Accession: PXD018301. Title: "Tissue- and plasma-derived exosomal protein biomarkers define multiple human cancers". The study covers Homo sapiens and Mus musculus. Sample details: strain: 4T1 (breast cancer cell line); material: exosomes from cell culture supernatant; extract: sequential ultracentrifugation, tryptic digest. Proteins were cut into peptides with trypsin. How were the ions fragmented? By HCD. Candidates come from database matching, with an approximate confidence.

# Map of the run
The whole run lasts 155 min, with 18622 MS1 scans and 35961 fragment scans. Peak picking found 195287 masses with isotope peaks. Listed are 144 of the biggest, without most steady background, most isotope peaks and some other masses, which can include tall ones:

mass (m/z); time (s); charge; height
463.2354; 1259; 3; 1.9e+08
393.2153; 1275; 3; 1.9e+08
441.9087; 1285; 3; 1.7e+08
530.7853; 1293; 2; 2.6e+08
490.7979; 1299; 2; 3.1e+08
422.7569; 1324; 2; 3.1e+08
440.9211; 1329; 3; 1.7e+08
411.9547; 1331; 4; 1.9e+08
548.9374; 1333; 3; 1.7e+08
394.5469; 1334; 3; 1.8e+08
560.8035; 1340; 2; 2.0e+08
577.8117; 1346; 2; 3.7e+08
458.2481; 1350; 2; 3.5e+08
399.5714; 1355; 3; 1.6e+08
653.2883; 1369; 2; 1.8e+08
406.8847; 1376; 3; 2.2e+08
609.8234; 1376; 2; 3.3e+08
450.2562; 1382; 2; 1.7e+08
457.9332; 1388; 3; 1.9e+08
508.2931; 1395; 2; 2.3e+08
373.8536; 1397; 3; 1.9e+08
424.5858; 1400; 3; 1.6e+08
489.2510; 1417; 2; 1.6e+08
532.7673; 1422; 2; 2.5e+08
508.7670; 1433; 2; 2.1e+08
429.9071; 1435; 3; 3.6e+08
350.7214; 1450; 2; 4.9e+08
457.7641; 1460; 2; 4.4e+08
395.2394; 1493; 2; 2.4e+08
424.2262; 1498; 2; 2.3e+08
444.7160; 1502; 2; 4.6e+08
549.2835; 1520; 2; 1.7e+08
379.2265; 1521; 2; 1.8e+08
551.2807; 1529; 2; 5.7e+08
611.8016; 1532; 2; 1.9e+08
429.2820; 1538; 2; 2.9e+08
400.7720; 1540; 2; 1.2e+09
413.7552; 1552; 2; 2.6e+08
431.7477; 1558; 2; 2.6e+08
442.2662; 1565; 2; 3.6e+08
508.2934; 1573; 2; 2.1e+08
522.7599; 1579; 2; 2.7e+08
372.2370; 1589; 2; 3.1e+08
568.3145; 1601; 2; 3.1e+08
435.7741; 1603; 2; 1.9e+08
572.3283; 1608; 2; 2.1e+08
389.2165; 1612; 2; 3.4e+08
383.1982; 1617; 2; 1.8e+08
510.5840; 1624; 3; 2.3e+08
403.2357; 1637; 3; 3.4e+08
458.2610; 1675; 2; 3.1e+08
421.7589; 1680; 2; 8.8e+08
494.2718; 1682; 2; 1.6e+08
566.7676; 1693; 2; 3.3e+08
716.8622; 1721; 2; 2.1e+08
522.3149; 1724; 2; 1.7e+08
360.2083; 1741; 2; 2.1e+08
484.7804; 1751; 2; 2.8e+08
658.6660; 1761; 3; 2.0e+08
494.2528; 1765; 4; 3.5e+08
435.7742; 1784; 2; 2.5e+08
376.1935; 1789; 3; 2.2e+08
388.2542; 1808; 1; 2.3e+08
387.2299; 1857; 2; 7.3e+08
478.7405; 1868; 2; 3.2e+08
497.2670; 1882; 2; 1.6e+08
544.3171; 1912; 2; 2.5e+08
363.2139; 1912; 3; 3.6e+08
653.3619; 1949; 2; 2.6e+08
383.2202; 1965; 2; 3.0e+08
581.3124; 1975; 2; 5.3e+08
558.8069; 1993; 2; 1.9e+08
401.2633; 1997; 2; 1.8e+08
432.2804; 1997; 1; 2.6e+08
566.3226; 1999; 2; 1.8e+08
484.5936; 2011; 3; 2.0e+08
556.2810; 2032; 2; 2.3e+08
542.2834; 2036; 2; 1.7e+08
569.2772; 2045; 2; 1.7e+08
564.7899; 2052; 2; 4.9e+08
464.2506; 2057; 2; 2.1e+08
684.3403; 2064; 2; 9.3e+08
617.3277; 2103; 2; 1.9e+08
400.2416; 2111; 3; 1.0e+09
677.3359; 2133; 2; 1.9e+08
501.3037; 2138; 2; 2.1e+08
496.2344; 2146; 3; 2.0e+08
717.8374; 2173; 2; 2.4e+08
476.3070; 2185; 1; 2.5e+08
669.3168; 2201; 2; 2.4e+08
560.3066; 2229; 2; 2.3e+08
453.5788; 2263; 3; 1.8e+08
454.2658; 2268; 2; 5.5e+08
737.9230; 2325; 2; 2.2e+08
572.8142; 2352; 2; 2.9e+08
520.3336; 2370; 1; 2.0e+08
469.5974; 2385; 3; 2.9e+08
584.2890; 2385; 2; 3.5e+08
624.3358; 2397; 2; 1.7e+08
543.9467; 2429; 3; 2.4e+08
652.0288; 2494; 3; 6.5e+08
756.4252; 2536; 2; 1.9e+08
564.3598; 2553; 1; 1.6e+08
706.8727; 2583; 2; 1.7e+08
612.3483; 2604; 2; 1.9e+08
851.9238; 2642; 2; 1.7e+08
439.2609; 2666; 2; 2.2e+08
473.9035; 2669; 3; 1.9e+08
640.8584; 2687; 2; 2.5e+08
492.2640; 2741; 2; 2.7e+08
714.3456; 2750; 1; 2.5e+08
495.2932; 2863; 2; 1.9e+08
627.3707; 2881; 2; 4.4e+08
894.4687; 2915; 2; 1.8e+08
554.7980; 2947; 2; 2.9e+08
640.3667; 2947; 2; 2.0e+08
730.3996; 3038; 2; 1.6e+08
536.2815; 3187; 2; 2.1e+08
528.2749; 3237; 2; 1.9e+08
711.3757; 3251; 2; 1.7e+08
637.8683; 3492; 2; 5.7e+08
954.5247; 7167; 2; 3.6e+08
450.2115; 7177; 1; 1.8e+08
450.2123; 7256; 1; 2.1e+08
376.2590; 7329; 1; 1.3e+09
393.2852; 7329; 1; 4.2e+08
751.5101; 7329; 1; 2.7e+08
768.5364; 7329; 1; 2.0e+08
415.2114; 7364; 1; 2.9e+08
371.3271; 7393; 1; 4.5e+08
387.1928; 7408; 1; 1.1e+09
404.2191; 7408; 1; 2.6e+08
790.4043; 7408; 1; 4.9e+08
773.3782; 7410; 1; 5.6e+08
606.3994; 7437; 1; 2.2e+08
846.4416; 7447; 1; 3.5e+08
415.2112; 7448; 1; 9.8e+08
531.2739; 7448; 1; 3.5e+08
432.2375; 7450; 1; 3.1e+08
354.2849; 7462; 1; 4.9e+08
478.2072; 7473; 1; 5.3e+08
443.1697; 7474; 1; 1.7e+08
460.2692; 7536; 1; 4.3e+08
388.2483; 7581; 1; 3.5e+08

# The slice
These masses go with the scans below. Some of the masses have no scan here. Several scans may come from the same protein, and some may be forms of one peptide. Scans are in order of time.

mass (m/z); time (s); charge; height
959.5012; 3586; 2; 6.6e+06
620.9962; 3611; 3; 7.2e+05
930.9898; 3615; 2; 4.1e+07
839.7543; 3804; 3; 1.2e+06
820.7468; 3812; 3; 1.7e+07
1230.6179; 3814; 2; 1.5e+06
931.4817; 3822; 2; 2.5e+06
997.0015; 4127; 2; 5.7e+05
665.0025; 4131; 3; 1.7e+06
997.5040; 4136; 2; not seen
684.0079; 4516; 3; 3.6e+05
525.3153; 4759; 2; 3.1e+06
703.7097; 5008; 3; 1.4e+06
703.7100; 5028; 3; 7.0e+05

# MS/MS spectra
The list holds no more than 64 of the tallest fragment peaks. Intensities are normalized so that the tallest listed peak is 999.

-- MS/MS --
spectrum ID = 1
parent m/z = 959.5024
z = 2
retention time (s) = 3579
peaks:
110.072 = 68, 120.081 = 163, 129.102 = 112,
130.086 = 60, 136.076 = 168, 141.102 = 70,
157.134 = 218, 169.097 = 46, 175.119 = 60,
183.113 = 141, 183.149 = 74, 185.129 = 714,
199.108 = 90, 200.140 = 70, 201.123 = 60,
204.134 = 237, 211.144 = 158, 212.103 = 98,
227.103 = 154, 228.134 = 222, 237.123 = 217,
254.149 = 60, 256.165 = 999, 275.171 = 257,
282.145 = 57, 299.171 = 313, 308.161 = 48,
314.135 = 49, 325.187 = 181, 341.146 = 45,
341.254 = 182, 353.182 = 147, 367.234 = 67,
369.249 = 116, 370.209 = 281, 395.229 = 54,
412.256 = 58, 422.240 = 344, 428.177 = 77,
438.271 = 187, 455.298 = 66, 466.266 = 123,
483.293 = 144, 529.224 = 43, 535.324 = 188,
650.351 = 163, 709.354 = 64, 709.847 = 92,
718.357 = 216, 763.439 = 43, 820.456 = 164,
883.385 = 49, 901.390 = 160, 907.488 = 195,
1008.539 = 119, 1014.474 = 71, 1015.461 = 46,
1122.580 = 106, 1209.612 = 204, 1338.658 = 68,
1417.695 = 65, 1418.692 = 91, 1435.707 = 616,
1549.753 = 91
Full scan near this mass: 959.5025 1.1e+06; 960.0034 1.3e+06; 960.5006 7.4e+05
Proposed sequence: unknown

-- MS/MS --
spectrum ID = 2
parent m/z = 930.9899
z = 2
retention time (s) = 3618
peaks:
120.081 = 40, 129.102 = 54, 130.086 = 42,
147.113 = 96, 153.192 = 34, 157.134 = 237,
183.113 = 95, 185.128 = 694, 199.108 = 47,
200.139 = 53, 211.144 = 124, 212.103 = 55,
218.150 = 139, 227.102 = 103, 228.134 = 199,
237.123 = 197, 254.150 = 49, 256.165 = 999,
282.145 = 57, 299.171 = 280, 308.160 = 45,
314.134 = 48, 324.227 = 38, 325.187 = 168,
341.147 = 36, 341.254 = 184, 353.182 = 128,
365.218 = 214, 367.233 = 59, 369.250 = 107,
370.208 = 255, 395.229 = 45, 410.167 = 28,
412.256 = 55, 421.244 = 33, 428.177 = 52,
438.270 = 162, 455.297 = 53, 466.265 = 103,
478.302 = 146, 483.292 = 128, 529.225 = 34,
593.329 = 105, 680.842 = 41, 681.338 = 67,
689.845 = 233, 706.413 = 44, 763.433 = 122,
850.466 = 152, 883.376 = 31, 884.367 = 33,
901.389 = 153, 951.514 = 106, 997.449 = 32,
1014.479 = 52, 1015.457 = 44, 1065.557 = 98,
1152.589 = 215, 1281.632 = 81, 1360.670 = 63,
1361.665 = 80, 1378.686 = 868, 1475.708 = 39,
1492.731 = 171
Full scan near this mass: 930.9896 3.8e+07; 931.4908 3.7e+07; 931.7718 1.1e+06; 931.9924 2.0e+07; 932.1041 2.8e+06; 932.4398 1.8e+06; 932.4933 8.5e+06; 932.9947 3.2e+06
Proposed sequence: LAALNPESNTSGLDIFAK
Confidence in the match: confident, 99%
Peak annotations:
147.113 → y1
218.150 → y2
365.218 → y3
478.302 → y4
593.329 → y5
706.413 → y6
763.433 → y7
850.466 → y8
951.514 → y9
1065.557 → y10
1152.589 → y11
1281.632 → y12
1378.686 → y13
689.845 → y13^2
1492.731 → y14
185.128 → b2
256.165 → b3
369.250 → b4
483.292 → b5
129.102 → y1-18
130.086 → y1-17
200.139 → y2-18
1360.670 → y13-18
1361.665 → y13-17
680.842 → y13-18^2
681.338 → y13-17^2
1475.708 → y14-17
466.265 → b5-17
157.134 → a2
341.254 → a4
455.297 → a5
199.108 → int. PE-28
212.103 → int. NP
227.102 → int. PE
228.134 → int. LN
299.171 → int. ALN
314.134 → int. PES
325.187 → int. LNP
341.147 → int. NPE
370.208 → int. AALN
428.177 → int. NPES
529.225 → int. PESNT
120.081 → F immonium

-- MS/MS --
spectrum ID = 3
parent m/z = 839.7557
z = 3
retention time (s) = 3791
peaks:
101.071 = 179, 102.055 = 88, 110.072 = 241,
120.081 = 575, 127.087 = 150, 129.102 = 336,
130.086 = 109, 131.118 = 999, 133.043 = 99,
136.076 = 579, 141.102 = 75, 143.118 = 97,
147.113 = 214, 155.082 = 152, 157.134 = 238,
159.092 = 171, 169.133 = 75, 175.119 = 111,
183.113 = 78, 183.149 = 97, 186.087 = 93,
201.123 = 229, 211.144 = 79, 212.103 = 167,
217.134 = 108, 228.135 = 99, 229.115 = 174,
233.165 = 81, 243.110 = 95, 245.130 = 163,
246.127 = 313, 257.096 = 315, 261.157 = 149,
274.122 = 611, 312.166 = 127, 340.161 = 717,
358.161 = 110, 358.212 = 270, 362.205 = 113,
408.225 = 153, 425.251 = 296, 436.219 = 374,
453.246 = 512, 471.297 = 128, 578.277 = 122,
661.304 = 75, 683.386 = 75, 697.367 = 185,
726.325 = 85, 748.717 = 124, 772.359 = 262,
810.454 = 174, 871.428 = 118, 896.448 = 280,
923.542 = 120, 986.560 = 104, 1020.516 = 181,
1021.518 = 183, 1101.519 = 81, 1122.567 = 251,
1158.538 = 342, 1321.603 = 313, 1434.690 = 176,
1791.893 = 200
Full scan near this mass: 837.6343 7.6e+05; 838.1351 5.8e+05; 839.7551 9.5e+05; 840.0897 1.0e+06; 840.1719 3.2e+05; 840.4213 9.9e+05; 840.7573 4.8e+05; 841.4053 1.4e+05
Proposed sequence: LC(+57.02)PGGQLPFLLYGTEVH(+57.02)TDTNK
Confidence in the match: fairly confident, 90%
Peak annotations:
147.113 → y1
261.157 → y2
362.205 → y3
578.277 → y5
772.359 → y6
871.428 → y7
436.219 → y7^2
1101.519 → y9
1158.538 → y10
1321.603 → y11
661.304 → y11^2
1434.690 → y12
1791.893 → y15
896.448 → y15^2
1122.567 → y20^2
748.717 → y20^3
274.122 → b2
129.102 → y1-18
130.086 → y1-17
246.127 → a2
127.087 → int. PG-28
155.082 → int. PG
183.149 → int. LP-28
186.087 → int. GQ
211.144 → int. LP
212.103 → int. PGG
217.134 → int. PF-28
243.110 → int. GGQ
245.130 → int. PF
340.161 → int. PGGQ
358.212 → int. LPF
453.246 → int. PGGQL
471.297 → int. LPFL
101.071 → Q immonium
102.055 → E immonium
110.072 → H immonium
120.081 → F immonium
133.043 → C(cam) immonium
136.076 → Y immonium

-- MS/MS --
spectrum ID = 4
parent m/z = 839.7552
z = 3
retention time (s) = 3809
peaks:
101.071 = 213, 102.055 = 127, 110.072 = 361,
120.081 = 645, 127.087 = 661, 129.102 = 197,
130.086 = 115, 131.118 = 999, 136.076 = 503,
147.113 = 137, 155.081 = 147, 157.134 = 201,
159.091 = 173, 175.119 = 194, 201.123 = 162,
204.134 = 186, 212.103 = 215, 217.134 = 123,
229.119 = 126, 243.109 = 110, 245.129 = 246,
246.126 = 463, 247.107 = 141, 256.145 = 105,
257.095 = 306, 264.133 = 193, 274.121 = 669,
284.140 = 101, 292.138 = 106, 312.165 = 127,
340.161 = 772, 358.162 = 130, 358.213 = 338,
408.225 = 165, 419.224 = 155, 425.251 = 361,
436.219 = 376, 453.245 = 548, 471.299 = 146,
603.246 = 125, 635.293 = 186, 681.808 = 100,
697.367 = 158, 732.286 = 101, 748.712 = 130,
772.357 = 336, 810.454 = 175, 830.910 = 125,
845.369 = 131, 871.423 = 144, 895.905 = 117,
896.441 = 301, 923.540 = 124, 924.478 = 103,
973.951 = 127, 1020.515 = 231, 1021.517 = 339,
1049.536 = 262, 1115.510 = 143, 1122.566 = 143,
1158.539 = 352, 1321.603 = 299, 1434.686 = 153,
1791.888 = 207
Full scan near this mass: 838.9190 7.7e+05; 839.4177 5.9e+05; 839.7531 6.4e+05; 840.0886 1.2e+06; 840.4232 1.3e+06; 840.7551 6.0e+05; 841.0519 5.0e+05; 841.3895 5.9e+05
Proposed sequence: none found

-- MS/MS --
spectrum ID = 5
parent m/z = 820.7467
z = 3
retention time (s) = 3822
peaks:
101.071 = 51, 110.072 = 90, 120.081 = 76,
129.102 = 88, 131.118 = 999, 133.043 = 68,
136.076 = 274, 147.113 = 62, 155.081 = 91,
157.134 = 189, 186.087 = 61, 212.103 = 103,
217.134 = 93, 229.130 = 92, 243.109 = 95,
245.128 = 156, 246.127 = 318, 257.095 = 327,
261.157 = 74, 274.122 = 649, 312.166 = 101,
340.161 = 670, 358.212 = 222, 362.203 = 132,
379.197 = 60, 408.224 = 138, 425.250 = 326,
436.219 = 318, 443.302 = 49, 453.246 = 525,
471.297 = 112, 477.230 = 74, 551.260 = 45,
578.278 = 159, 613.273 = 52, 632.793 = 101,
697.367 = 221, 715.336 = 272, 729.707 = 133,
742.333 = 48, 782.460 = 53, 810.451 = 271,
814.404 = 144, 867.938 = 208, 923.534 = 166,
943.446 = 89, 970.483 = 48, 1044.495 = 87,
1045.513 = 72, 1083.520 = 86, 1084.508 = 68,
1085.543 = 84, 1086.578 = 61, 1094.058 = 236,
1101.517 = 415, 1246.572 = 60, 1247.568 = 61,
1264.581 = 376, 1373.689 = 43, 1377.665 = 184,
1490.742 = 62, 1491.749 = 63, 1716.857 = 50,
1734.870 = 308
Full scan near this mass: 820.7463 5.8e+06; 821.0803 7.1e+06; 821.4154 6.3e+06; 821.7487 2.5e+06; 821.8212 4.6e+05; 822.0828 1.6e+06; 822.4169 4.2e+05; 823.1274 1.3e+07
Compared with scan 3, the neutral mass is about 57.03 Da lighter. The peaks in common include scan 3's b2, y1, y2, y3 and y5. Moved by the same mass: scan 3's y6 to 715.336, y7 to 814.404, y9 to 1044.495, y10 to 1101.517, y11 to 1264.581.
Proposed sequence: LC(+57.02)PGGQLPFLLYGTEVHTDTNK
Confidence in the match: confident, 99%
Peak annotations:
147.113 → y1
261.157 → y2
362.203 → y3
477.230 → y4
578.278 → y5
715.336 → y6
814.404 → y7
943.446 → y8
1044.495 → y9
1101.517 → y10
551.260 → y10^2
1264.581 → y11
632.793 → y11^2
1377.665 → y12
1490.742 → y13
1734.870 → y15
867.938 → y15^2
1094.058 → y20^2
729.707 → y20^3
274.122 → b2
613.273 → b6
970.483 → b9
129.102 → y1-18
1246.572 → y11-18
1716.857 → y15-18
1085.543 → y20-17^2
246.127 → a2
155.081 → int. PG
186.087 → int. GQ
212.103 → int. PGG
217.134 → int. PF-28
243.109 → int. GGQ
245.128 → int. PF
340.161 → int. PGGQ
358.212 → int. LPF
453.246 → int. PGGQL
471.297 → int. LPFL
101.071 → Q immonium
110.072 → H immonium
120.081 → F immonium
133.043 → C(cam) immonium
136.076 → Y immonium
1247.568 → y11-18 iso1
1491.749 → y13 iso1

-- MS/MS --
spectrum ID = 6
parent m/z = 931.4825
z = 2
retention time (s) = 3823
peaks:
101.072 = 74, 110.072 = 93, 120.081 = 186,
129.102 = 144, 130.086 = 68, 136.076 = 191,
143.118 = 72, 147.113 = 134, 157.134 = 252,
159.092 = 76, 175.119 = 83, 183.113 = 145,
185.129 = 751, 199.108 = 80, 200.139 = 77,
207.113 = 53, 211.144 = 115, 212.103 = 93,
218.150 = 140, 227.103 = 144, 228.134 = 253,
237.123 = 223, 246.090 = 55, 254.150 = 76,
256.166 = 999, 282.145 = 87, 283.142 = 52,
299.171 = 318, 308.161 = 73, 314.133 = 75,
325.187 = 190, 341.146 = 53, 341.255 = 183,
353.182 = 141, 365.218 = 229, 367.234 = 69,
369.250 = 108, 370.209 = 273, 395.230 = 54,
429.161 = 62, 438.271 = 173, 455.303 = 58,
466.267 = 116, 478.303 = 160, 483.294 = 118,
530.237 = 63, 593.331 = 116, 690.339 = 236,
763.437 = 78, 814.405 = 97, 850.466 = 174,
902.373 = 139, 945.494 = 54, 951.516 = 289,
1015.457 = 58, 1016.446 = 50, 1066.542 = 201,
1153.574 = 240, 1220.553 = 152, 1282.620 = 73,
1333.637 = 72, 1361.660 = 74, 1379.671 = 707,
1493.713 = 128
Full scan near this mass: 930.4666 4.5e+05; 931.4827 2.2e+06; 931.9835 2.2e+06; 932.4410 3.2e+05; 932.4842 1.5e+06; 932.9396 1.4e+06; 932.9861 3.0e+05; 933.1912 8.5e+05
Relative to scan 2, this peptide measures about 0.99 Da heavier. Recurring here: scan 2's y1, y2, y3, y4, y5, y7, y8 and y9. Shifted by that mass, divided by the ion's charge: that scan's y10 to 1066.542, y11 to 1153.574, y12 to 1282.620, y13 to 1379.671, y13^2 to 690.339.
Proposed sequence: LAALNPESN(+0.98)TSGLDIFAK
Confidence in the match: confident, 99%
Peak annotations:
147.113 → y1
218.150 → y2
365.218 → y3
478.303 → y4
593.331 → y5
763.437 → y7
850.466 → y8
951.516 → y9
1066.542 → y10
1153.574 → y11
1282.620 → y12
1379.671 → y13
690.339 → y13^2
1493.713 → y14
185.129 → b2
256.166 → b3
369.250 → b4
483.294 → b5
129.102 → y1-18
130.086 → y1-17
200.139 → y2-18
1361.660 → y13-18
466.267 → b5-17
157.134 → a2
341.255 → a4
199.108 → int. PE-28
212.103 → int. NP
227.103 → int. PE
228.134 → int. LN
299.171 → int. ALN
314.133 → int. PES
325.187 → int. LNP
341.146 → int. NPE
370.209 → int. AALN
429.161 → int. PESN(+0.98)
120.081 → F immonium

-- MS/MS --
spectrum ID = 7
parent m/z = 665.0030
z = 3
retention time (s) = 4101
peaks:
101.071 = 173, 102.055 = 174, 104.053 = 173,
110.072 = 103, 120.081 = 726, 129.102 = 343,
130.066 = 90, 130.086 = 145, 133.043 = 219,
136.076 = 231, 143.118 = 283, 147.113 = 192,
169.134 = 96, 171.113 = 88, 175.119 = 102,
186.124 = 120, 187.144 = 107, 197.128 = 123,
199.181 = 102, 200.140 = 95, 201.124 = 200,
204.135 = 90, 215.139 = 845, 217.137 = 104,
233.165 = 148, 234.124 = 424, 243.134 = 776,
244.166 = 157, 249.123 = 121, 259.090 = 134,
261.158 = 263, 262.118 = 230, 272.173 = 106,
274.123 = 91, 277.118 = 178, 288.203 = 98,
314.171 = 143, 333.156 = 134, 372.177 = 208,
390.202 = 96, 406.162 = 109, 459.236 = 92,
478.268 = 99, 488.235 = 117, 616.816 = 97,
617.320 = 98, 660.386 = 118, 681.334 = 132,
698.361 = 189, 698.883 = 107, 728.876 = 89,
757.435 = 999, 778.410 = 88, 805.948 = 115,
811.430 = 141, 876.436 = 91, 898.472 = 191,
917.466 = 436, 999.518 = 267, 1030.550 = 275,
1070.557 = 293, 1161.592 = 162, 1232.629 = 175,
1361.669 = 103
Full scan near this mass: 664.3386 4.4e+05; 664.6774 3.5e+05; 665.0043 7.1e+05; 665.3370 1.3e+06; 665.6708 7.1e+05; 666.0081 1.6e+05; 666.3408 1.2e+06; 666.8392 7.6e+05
Proposed sequence: IEEFLEAMLC(+57.02)PPRYPK
Confidence in the match: confident, 99%
Peak annotations:
147.113 → y1
244.166 → y2
660.386 → y5
757.435 → y6
917.466 → y7
459.236 → y7^2
1030.550 → y8
1161.592 → y9
1232.629 → y10
616.816 → y10^2
1361.669 → y11
681.334 → y11^2
243.134 → b2
372.177 → b3
129.102 → y1-18
130.086 → y1-17
390.202 → y3-17
728.876 → y12-18^2
215.139 → a2
233.165 → int. FL-28
249.123 → int. EF-28
259.090 → int. EE
261.158 → int. FL
274.123 → int. LC(+57.02)
277.118 → int. EF
314.171 → int. LEA
406.162 → int. EEF
102.055 → E immonium
104.053 → M immonium
120.081 → F immonium
133.043 → C(cam) immonium
136.076 → Y immonium
617.320 → y10^2 iso1

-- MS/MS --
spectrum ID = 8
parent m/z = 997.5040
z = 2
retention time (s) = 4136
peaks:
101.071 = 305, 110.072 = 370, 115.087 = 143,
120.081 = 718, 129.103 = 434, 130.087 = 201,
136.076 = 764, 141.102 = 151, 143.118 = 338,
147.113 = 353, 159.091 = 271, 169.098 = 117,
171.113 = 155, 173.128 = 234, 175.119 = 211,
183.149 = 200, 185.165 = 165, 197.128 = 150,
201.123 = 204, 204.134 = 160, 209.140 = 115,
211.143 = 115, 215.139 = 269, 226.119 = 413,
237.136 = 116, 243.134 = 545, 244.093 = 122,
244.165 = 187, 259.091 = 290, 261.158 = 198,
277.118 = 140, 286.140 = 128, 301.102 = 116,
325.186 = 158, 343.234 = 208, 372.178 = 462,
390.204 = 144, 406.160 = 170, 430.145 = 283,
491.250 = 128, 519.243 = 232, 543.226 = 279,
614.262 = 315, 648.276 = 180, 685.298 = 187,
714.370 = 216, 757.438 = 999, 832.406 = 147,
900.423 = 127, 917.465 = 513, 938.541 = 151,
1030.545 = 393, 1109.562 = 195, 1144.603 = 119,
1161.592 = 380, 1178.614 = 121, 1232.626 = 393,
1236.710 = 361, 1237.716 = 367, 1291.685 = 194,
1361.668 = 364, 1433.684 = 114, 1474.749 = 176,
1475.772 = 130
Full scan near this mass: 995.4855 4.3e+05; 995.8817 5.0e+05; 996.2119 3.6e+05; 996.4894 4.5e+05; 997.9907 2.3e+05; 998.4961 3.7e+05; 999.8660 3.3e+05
Proposed sequence: IEEFLEAMLC(+57.02)PPRYPK at M+1
Confidence in the match: confident, 99%
Peak annotations:
147.113 → y1
244.165 → y2
757.438 → y6
917.465 → y7
1030.545 → y8
1161.592 → y9
1232.626 → y10
1361.668 → y11
1474.749 → y12
243.134 → b2
372.178 → b3
519.243 → b4
832.406 → b7
129.103 → y1-18
130.087 → y1-17
390.204 → y3-17
215.139 → a2
491.250 → a4
259.091 → int. EE
261.158 → int. FL
277.118 → int. EF
406.160 → int. EEF
120.081 → F immonium
136.076 → Y immonium

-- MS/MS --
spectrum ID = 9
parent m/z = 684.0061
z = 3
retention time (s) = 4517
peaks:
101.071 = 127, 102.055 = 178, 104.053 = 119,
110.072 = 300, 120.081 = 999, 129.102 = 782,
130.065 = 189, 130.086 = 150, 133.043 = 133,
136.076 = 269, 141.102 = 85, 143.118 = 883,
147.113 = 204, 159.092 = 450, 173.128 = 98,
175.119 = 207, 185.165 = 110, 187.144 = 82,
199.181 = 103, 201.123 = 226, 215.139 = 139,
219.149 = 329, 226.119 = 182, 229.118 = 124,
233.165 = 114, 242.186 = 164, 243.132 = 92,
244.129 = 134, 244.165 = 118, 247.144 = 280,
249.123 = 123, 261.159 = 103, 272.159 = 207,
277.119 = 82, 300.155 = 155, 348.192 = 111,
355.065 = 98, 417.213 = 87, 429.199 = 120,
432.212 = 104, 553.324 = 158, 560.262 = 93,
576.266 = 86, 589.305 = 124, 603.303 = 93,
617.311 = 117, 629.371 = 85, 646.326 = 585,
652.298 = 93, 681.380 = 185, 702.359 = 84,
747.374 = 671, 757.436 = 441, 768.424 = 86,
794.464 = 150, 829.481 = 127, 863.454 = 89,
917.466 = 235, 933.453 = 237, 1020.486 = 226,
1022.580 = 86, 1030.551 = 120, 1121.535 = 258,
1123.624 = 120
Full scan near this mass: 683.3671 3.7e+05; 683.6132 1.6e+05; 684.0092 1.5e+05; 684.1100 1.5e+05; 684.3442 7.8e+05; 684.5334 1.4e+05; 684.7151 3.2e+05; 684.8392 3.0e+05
Proposed sequence: (+57.02)-IEEFLEAMLC(+57.02)PPRYPK
Confidence in the match: doubtful, 35%
Peak annotations:
147.113 → y1
244.165 → y2
757.436 → y6
917.466 → y7
1030.551 → y8
300.155 → b2
429.199 → b3
576.266 → b4
129.102 → y1-18
130.086 → y1-17
143.118 → a1
272.159 → a2
102.055 → E immonium
104.053 → M immonium
120.081 → F immonium
133.043 → C(cam) immonium
136.076 → Y immonium

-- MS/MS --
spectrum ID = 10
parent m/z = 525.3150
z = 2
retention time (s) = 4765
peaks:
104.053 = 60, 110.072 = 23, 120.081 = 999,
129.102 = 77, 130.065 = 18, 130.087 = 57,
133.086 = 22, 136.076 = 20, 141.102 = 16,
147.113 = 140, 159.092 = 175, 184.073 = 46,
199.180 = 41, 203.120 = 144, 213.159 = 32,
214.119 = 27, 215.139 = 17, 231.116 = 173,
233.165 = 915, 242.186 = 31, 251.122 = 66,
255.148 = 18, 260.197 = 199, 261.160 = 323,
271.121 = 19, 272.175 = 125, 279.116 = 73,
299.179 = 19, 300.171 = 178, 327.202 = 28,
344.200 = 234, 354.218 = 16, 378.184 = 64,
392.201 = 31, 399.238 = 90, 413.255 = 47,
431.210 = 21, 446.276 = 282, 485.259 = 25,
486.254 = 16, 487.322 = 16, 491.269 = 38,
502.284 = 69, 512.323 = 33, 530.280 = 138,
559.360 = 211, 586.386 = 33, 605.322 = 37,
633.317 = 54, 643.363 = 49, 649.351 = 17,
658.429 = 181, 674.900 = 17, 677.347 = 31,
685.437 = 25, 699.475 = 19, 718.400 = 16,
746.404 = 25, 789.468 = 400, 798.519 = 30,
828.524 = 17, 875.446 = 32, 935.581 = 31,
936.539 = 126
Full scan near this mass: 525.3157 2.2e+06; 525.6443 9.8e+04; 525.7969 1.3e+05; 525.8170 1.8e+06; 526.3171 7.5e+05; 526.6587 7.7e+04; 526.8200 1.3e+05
Proposed sequence: LFMVLWLK
Confidence in the match: confident, 99%
Peak annotations:
147.113 → y1
260.197 → y2
446.276 → y3
559.360 → y4
658.429 → y5
789.468 → y6
936.539 → y7
261.160 → b2
392.201 → b3
491.269 → b4
129.102 → y1-18
130.087 → y1-17
242.186 → y2-18
233.165 → a2
203.120 → int. MV-28
213.159 → int. VL
231.116 → int. MV
251.122 → int. FM-28
272.175 → int. LW-28
279.116 → int. FM
300.171 → int. LW
344.200 → int. MVL
378.184 → int. FMV
399.238 → int. VLW
413.255 → int. LWL
512.323 → int. VLWL
530.280 → int. MVLW
104.053 → M immonium
120.081 → F immonium
159.092 → W immonium

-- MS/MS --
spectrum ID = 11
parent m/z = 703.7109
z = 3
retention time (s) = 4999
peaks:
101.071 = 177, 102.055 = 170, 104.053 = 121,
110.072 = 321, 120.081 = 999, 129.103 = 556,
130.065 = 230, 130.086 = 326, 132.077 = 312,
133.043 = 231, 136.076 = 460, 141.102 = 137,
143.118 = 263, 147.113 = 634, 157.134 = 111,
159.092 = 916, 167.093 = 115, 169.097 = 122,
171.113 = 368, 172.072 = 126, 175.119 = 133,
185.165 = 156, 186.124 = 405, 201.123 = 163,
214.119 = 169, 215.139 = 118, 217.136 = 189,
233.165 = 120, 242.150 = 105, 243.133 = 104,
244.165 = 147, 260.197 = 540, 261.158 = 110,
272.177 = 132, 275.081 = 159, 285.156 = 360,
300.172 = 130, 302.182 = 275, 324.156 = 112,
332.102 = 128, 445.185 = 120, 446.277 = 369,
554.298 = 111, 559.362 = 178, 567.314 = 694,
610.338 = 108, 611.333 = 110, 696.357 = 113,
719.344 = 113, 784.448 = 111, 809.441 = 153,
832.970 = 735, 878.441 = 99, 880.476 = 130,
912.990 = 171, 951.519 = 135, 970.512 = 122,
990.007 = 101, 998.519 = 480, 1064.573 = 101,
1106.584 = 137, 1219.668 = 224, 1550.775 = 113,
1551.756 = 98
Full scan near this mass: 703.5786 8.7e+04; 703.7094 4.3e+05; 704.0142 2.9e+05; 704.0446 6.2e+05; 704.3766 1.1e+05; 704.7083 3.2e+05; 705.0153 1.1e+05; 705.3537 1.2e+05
Against scan 10, this peptide measures about 1059.50 Da heavier. Shared peaks include scan 10's y1, y2, y3 and y4. Shifted by that mass: that scan's b4 to 1550.775 (b13 here).
Proposed sequence: IGNC(+57.02)PFSQRLFMVLWLK
Confidence in the match: confident, 99%
Peak annotations:
147.113 → y1
260.197 → y2
446.277 → y3
559.362 → y4
784.448 → y12^2
832.970 → y13^2
912.990 → y14^2
998.519 → y16^2
171.113 → b2
285.156 → b3
445.185 → b4
1550.775 → b13
129.103 → y1-18
130.086 → y1-17
990.007 → y16-17^2
143.118 → a2
172.072 → int. GN
233.165 → int. LF-28
261.158 → int. LF
272.177 → int. LW-28
275.081 → int. NC(+57.02)
300.172 → int. LW
332.102 → int. GNC(+57.02)
101.071 → Q immonium
104.053 → M immonium
120.081 → F immonium
133.043 → C(cam) immonium
159.092 → W immonium

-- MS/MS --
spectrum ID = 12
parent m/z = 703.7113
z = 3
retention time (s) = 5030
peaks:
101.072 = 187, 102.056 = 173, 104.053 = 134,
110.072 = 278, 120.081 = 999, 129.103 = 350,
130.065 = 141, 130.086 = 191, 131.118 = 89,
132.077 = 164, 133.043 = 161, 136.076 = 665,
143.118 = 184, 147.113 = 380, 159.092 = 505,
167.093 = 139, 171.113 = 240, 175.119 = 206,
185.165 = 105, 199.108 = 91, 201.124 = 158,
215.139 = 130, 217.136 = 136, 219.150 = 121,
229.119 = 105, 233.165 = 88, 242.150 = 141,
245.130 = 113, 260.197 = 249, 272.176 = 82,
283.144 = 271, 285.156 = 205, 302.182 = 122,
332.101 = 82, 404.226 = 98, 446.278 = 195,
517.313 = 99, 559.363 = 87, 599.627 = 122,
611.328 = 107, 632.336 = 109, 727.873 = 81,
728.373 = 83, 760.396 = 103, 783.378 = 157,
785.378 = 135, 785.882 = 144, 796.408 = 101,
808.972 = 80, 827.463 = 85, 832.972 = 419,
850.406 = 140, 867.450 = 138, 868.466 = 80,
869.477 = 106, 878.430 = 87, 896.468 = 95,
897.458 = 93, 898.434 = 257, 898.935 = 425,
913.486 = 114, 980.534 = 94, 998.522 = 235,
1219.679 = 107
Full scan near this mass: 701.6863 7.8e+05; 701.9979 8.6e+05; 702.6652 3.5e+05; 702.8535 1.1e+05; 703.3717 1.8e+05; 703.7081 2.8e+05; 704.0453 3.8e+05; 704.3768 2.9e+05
The same precursor as scan 11. Shared peaks include scan 11's b2, b3, y1, y2, y3, y4, y13^2 and y16^2.
Proposed sequence: IGNC(+57.02)PFSQRLFMVLWLK
Confidence in the match: confident, 99%
Peak annotations:
147.113 → y1
260.197 → y2
446.278 → y3
559.363 → y4
832.972 → y13^2
998.522 → y16^2
171.113 → b2
285.156 → b3
129.103 → y1-18
130.086 → y1-17
143.118 → a2
332.101 → int. GNC(+57.02)
101.072 → Q immonium
104.053 → M immonium
120.081 → F immonium
133.043 → C(cam) immonium
159.092 → W immonium

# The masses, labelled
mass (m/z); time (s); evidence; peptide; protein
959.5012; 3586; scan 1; unknown; -
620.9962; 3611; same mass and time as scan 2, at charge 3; LAALNPESNTSGLDIFAK; Clic1
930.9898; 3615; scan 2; LAALNPESNTSGLDIFAK; Clic1
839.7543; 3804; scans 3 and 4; LC(+57.02)PGGQLPFLLYGTEVH(+57.02)TDTNK; Clic1
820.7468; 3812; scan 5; LC(+57.02)PGGQLPFLLYGTEVHTDTNK; Clic1
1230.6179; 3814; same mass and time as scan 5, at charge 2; LC(+57.02)PGGQLPFLLYGTEVHTDTNK; Clic1
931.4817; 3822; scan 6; LAALNPESN(+0.98)TSGLDIFAK; Clic1
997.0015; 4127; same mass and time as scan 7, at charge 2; IEEFLEAMLC(+57.02)PPRYPK; Clic1
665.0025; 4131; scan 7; IEEFLEAMLC(+57.02)PPRYPK; Clic1
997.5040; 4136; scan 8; IEEFLEAMLC(+57.02)PPRYPK at M+1; Clic1
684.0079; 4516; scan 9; (+57.02)-IEEFLEAMLC(+57.02)PPRYPK (only a guess); Clic1, if the peptide is right
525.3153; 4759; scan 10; LFMVLWLK; Clic1
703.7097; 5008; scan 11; IGNC(+57.02)PFSQRLFMVLWLK; Clic1
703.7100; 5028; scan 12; IGNC(+57.02)PFSQRLFMVLWLK; Clic1

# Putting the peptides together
- Scans 2, 3, 5, 6, 7, 8, 10, 11 and 12: 5 peptides of Chloride intracellular channel protein 1 (Clic1, Q9Z1Q5). These scans cover residues 21-37 and 58-113 of its 241 residues. Scan 9 may belong here too.